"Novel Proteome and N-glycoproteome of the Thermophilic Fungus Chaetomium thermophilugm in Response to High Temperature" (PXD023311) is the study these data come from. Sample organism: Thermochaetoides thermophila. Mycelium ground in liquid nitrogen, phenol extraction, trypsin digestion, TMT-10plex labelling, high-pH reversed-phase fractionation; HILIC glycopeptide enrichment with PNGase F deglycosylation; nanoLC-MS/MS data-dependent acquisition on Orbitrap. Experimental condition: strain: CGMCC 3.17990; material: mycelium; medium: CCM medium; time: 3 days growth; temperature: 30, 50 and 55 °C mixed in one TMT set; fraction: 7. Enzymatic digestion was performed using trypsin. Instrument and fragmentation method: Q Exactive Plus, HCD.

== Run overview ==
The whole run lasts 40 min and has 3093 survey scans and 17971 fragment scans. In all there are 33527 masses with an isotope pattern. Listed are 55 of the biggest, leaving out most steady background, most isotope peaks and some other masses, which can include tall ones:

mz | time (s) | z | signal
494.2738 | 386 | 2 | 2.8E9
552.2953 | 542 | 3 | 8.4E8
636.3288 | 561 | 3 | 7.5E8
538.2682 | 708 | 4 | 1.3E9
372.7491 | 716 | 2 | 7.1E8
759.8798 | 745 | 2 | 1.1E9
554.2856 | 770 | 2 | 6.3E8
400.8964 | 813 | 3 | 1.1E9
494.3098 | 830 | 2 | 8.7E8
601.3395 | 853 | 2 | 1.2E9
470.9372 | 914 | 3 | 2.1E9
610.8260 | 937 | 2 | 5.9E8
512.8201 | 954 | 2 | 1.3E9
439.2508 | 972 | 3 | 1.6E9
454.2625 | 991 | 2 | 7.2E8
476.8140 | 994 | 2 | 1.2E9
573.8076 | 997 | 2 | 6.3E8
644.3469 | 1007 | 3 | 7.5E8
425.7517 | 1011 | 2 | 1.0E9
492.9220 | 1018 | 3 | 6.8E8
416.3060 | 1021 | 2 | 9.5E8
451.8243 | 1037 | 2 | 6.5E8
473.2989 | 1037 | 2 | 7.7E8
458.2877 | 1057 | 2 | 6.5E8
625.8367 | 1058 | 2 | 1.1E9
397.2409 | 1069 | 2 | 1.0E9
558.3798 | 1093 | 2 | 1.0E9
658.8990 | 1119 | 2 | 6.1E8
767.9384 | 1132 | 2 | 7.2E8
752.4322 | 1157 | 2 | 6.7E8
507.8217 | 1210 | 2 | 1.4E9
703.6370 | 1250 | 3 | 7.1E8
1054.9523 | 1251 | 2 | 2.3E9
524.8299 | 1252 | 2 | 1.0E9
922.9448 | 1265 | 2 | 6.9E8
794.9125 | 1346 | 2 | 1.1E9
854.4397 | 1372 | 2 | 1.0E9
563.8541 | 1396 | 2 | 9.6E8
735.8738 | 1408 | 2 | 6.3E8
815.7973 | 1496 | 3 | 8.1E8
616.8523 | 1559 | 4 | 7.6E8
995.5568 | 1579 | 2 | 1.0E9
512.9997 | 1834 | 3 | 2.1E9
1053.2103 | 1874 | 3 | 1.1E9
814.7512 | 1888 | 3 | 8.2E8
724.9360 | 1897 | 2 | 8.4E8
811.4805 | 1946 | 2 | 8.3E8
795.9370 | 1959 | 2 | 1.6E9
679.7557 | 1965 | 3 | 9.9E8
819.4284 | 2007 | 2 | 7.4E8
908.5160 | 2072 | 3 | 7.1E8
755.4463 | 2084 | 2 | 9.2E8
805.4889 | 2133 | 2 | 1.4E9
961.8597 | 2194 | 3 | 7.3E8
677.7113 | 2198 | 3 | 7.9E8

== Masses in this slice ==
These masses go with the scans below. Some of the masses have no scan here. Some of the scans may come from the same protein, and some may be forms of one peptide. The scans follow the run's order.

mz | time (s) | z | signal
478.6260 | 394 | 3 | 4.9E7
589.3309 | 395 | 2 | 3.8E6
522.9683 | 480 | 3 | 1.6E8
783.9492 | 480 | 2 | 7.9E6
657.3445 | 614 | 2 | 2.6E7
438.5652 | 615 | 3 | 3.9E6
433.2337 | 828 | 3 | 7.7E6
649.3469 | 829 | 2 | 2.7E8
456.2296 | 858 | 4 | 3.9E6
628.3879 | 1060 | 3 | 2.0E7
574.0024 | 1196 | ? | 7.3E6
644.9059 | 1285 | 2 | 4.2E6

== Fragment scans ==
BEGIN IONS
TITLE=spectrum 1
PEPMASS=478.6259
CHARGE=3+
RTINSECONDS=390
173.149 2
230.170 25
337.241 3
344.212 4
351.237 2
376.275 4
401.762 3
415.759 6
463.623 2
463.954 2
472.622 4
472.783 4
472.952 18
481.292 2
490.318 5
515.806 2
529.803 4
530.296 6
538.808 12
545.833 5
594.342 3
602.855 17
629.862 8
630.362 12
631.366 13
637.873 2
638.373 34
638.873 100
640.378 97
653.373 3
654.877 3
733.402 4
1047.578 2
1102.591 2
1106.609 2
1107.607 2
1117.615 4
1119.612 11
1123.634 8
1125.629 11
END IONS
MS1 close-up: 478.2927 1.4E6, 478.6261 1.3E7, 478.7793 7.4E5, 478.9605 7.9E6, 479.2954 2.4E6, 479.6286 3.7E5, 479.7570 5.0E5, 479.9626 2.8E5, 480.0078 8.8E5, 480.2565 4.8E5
Call: [TMT6plex]-DK[TMT6plex]QNGGK[TMT6plex]
Confidence: 25%
Source protein: R3H domain-containing protein (CTHT_0052000, G0SDJ4, Chaetomium thermophilum), if the peptide is right
What each peak is: 230.170 cleaved tag, 472.952 prec-NH3³⁺, 415.759 b_3²⁺, 490.318 y_3, 376.275 y_1, 472.622 prec-H2O³⁺, 472.783 b_4²⁺, 529.803 b_6²⁺

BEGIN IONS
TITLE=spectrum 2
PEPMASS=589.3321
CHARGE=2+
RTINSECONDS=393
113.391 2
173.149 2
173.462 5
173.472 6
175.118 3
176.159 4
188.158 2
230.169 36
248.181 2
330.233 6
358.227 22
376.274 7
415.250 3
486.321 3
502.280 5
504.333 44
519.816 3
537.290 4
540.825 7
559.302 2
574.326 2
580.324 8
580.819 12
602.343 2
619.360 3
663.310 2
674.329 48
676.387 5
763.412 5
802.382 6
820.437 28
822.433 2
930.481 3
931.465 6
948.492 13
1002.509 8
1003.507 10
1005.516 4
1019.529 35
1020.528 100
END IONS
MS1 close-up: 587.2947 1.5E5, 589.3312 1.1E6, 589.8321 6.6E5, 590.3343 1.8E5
Call: [TMT6plex]-QGSGDQK[TMT6plex]
Confidence: 99%
Source protein: R3H domain-containing protein (CTHT_0052000, G0SDJ4, Chaetomium thermophilum)
What each peak is: 674.329 b_5, 504.333 y_2, 230.169 cleaved tag, 820.437 y_6, 358.227 b_1, 580.819 prec-NH3²⁺, 580.324 prec-H2O²⁺, 376.274 y_1, 802.382 b_6, 330.233 a_1, 502.280 b_3, 676.387 y_4, 763.412 y_5, 415.250 b_2, 486.321 y_2-H2O, 619.360 y_3, 559.302 b_4

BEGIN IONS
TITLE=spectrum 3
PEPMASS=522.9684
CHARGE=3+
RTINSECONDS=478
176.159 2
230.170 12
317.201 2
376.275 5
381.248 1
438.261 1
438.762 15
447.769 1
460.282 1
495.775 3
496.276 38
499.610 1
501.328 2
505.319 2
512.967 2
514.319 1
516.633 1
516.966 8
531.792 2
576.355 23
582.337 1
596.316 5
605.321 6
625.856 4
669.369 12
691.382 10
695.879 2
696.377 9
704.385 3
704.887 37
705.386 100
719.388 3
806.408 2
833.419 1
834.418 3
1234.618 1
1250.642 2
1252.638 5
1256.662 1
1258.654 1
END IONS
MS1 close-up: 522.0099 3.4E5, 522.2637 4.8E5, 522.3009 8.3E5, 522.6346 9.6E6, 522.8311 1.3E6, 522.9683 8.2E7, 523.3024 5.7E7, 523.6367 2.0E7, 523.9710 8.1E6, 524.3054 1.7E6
Call: [TMT6plex]-SSK[TMT6plex]DDAEK[TMT6plex]
Confidence: 99%
Source protein: Putative Co-chaperone protein (CTHT_0005590, G0RY65, Chaetomium thermophilum)
What each peak is: 496.276 b_5²⁺, 576.355 y_3, 438.762 b_4²⁺, 230.170 cleaved tag, 691.382 y_4, 516.966 prec-H2O³⁺, 376.275 y_1, 596.316 b_7²⁺, 625.856 y_7²⁺, 317.201 b_1, 505.319 y_2, 806.408 y_5, 531.792 b_6²⁺, 582.337 y_6²⁺, 381.248 b_3²⁺

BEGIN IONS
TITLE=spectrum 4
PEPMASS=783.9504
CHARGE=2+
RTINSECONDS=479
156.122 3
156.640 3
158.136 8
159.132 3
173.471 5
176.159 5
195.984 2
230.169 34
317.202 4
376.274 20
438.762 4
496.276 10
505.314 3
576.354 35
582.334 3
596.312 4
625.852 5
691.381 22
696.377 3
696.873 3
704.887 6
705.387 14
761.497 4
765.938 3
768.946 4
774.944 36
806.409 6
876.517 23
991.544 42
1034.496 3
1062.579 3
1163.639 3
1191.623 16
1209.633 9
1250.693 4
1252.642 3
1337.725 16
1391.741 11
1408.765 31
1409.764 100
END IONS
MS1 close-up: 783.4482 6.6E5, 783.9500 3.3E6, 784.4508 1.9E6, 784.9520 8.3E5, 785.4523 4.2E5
The same neutral mass as scan 3, at another charge and at about the same time. Shared peaks include scan 3's b_7²⁺, y_1, y_2, y_3, y_4, y_5, y_6²⁺ and y_7²⁺.
Call: [TMT6plex]-SSK[TMT6plex]DDAEK[TMT6plex]
Confidence: 99%
Source protein: Putative Co-chaperone protein (CTHT_0005590, G0RY65, Chaetomium thermophilum)
What each peak is: 991.544 b_5, 774.944 prec-H2O²⁺, 576.354 y_3, 230.169 cleaved tag, 876.517 b_4, 691.381 y_4, 376.274 y_1, 1191.623 b_7, 496.276 b_5²⁺, 806.409 y_5, 625.852 y_7²⁺, 317.202 b_1, 438.762 b_4²⁺, 1250.693 y_7, 596.312 b_7²⁺, 761.497 b_3, 505.314 y_2, 1062.579 b_6, 582.334 y_6²⁺

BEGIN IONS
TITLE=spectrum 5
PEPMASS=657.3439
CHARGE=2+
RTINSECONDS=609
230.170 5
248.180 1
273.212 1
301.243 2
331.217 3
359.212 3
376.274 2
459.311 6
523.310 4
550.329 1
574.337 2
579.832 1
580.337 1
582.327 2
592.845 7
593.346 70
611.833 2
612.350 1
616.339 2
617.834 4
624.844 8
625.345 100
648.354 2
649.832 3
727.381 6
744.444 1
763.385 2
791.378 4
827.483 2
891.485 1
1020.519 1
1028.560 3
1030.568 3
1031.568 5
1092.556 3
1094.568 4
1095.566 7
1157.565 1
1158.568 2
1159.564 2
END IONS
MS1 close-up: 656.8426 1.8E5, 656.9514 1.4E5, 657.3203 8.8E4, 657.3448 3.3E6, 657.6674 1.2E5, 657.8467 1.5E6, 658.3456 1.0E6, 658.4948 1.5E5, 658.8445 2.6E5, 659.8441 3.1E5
Call: [TMT6plex]-EM[Oxidation]AVDM[Oxidation]K[TMT6plex]
Confidence: 90%
Source protein: Putative woronin body protein (CTHT_0014000, G0S1L2, Chaetomium thermophilum)
What each peak is: 625.345 prec-CH4SO²⁺, 459.311 y_2-CH4SO, 727.381 b_5-CH4SO, 230.170 cleaved tag, 791.378 b_5, 523.310 y_2, 359.212 b_1, 331.217 a_1, 376.274 y_1, 763.385 a_5, 648.354 prec-H2O²⁺, 574.337 y_3-CH4SO, 891.485 y_6-CH4SO, 744.444 y_5-CH4SO

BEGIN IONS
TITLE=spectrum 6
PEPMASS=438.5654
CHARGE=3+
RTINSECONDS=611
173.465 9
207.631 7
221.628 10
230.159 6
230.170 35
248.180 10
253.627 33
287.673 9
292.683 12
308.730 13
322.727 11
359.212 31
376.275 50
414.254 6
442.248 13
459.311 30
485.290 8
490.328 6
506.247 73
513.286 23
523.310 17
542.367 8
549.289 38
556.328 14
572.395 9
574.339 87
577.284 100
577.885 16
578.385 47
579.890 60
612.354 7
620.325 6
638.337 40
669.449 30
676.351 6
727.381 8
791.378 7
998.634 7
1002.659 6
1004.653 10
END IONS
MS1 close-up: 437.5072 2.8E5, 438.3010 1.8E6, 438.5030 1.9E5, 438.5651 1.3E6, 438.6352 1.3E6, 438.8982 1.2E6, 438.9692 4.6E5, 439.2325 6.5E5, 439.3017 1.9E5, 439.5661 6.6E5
The same neutral mass as scan 5, at another charge and at about the same time. Recurring here: that scan's b_1, b_5, y_1 and y_2.
Call: [TMT6plex]-EM[Oxidation]AVDM[Oxidation]K[TMT6plex]
Confidence: 99%
Source protein: Putative woronin body protein (CTHT_0014000, G0S1L2, Chaetomium thermophilum)
What each peak is: 577.284 b_3, 574.339 y_3-CH4SO, 506.247 b_2, 376.275 y_1, 638.337 y_3, 549.289 a_3, 230.170 cleaved tag, 359.212 b_1, 459.311 y_2-CH4SO, 513.286 b_3-CH4SO, 523.310 y_2, 442.248 b_2-CH4SO, 727.381 b_5-CH4SO, 612.354 b_4-CH4SO, 791.378 b_5, 676.351 b_4, 620.325 y_3-H2O

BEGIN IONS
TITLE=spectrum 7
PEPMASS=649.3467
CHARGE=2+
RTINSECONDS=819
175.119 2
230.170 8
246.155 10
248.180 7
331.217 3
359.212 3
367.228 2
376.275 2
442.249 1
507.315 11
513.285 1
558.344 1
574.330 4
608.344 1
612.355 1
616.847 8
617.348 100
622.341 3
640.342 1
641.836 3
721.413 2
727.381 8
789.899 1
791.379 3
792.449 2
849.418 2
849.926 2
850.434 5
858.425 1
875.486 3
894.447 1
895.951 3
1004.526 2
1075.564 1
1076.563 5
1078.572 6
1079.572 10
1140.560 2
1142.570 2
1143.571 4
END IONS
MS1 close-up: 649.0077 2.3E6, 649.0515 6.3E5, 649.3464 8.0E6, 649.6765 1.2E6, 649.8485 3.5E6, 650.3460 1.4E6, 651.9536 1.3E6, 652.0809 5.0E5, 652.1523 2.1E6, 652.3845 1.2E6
Relative to scan 5, this peptide measures about 15.99 Da lighter. The peaks in common include scan 5's b_1, b_5 and y_1. Moved by the same mass: that scan's y_2 to 507.315.
Call: [TMT6plex]-EM[Oxidation]AVDMK[TMT6plex]
Confidence: 90%
Source protein: Putative woronin body protein (CTHT_0014000, G0S1L2, Chaetomium thermophilum)
What each peak is: 617.348 prec-CH4SO²⁺, 507.315 y_2, 230.170 cleaved tag, 727.381 b_5-CH4SO, 875.486 y_6-CH4SO, 791.379 b_5, 331.217 a_1, 622.341 y_3, 359.212 b_1, 376.275 y_1, 792.449 y_5, 721.413 y_4, 612.355 b_4-CH4SO, 858.425 b_6-CH4SO, 513.285 b_3-CH4SO, 640.342 prec-H2O²⁺, 442.249 b_2-CH4SO

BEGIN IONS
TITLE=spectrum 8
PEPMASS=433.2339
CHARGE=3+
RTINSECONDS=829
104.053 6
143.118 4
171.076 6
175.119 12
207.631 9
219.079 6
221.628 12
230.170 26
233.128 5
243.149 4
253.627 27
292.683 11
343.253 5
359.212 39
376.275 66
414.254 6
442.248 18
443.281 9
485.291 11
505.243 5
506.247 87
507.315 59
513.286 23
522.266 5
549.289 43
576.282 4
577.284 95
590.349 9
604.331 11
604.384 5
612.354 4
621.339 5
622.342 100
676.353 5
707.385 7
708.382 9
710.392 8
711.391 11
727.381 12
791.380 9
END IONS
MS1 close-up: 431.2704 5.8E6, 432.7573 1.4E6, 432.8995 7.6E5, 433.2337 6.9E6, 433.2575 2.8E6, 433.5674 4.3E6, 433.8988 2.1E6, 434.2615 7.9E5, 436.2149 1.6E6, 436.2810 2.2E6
The same neutral mass as scan 7, at another charge and at about the same time. The peaks in common include scan 7's b_1, b_5, y_1, y_2 and y_3.
Call: [TMT6plex]-EM[Oxidation]AVDMK[TMT6plex]
Confidence: 99%
Source protein: Putative woronin body protein (CTHT_0014000, G0S1L2, Chaetomium thermophilum)
What each peak is: 622.342 y_3, 577.284 b_3, 506.247 b_2, 376.275 y_1, 507.315 y_2, 549.289 a_3, 359.212 b_1, 230.170 cleaved tag, 513.286 b_3-CH4SO, 442.248 b_2-CH4SO, 727.381 b_5-CH4SO, 604.331 y_3-H2O, 791.380 b_5, 104.053 immonium M, 219.079 internal M[Oxidation]A, 676.353 b_4, 612.354 b_4-CH4SO

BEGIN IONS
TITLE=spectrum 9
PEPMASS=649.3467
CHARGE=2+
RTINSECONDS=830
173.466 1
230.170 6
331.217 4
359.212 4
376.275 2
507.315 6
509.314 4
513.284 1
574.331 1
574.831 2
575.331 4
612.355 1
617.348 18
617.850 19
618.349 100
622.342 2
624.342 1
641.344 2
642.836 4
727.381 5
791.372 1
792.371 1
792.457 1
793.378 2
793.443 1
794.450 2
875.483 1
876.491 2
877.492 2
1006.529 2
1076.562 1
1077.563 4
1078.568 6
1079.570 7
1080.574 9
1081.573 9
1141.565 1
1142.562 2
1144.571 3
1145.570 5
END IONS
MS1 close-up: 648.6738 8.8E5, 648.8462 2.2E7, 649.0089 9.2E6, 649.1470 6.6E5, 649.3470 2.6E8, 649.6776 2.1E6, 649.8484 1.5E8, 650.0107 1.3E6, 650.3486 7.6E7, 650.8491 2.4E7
The same precursor as scan 7 and at about the same time. Shared peaks include that scan's b_1, b_5, y_1, y_2 and y_3.
Call: [TMT6plex]-EM[Oxidation]AVDMK[TMT6plex]
Confidence: 90%
Source protein: Putative woronin body protein (CTHT_0014000, G0S1L2, Chaetomium thermophilum)
What each peak is: 617.850 prec-CH4SO²⁺+i, 617.348 prec-CH4SO²⁺, 230.170 cleaved tag, 507.315 y_2, 727.381 b_5-CH4SO, 331.217 a_1, 359.212 b_1, 376.275 y_1, 622.342 y_3, 875.483 y_6-CH4SO, 791.372 b_5, 513.284 b_3-CH4SO, 612.355 b_4-CH4SO

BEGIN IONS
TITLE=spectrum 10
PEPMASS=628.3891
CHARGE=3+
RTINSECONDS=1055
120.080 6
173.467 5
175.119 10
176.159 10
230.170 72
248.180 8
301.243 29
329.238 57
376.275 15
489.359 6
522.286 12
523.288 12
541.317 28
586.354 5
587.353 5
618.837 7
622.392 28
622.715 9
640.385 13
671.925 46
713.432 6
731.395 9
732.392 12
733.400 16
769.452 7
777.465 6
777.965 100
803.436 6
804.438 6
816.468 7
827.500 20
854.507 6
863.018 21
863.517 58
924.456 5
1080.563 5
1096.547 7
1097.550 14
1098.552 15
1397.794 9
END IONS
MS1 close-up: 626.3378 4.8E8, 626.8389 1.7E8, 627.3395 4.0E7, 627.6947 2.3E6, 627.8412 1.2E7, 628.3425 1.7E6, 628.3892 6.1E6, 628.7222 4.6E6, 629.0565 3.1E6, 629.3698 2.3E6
Call: [TMT6plex]-VPDVPK[TMT6plex]E[Carbamidomethyl]NLK[TMT6plex]
Confidence: 70%
Source protein: Putative Co-chaperone protein (CTHT_0005590, G0RY65, Chaetomium thermophilum), if the peptide is right
What each peak is: 777.965 y_9²⁺, 230.170 cleaved tag, 329.238 b_1, 671.925 y_7²⁺, 301.243 a_1, 541.317 b_3, 622.392 y_6²⁺, 376.275 y_1, 640.385 b_4, 622.715 prec-NH3³⁺, 769.452 y_9-NH3²⁺, 489.359 y_2

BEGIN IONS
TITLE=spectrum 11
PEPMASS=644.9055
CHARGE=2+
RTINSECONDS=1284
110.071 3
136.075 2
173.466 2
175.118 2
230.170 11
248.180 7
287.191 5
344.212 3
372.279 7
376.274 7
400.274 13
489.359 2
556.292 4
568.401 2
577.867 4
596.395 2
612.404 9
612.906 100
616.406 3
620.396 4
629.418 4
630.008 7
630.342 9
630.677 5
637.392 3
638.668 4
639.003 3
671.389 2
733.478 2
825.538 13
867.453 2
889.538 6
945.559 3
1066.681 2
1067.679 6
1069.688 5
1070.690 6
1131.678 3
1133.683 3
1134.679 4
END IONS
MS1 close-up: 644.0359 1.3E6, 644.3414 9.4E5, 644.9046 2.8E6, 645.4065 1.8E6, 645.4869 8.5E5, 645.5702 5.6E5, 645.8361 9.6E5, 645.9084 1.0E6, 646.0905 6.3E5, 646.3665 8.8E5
Call: [TMT6plex]-GLPVGM[Oxidation]LK[TMT6plex]
Confidence: 90%
Source protein: Ribosomal protein S8-like protein (CTHT_0055170, G0SBX8, Chaetomium thermophilum)
What each peak is: 612.906 prec-CH4SO²⁺, 825.538 y_6-CH4SO, 400.274 b_2, 230.170 cleaved tag, 376.274 y_1, 372.279 a_2, 889.538 y_6, 287.191 b_1, 629.418 y_4-CH4SO, 568.401 a_4, 596.395 b_4, 489.359 y_2

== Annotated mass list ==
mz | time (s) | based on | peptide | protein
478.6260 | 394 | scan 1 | [TMT6plex]-DK[TMT6plex]QNGGK[TMT6plex] (only a guess) | R3H domain-containing protein (G0SDJ4), if the peptide is right
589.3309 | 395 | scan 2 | [TMT6plex]-QGSGDQK[TMT6plex] | R3H domain-containing protein (G0SDJ4)
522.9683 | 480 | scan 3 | [TMT6plex]-SSK[TMT6plex]DDAEK[TMT6plex] | Putative Co-chaperone protein (G0RY65)
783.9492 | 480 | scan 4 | [TMT6plex]-SSK[TMT6plex]DDAEK[TMT6plex] | Putative Co-chaperone protein (G0RY65)
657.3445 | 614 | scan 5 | [TMT6plex]-EM[Oxidation]AVDM[Oxidation]K[TMT6plex] | Putative woronin body protein (G0S1L2)
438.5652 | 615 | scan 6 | [TMT6plex]-EM[Oxidation]AVDM[Oxidation]K[TMT6plex] | Putative woronin body protein (G0S1L2)
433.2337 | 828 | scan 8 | [TMT6plex]-EM[Oxidation]AVDMK[TMT6plex] | Putative woronin body protein (G0S1L2)
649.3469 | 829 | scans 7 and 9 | [TMT6plex]-EM[Oxidation]AVDMK[TMT6plex] | Putative woronin body protein (G0S1L2)
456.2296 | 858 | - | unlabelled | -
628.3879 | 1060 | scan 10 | [TMT6plex]-VPDVPK[TMT6plex]E[Carbamidomethyl]NLK[TMT6plex] (uncertain) | Putative Co-chaperone protein (G0RY65), if the peptide is right
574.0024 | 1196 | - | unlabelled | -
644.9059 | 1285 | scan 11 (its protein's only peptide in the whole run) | [TMT6plex]-GLPVGM[Oxidation]LK[TMT6plex] | Ribosomal protein S8-like protein (G0SBX8) (rests on one peptide)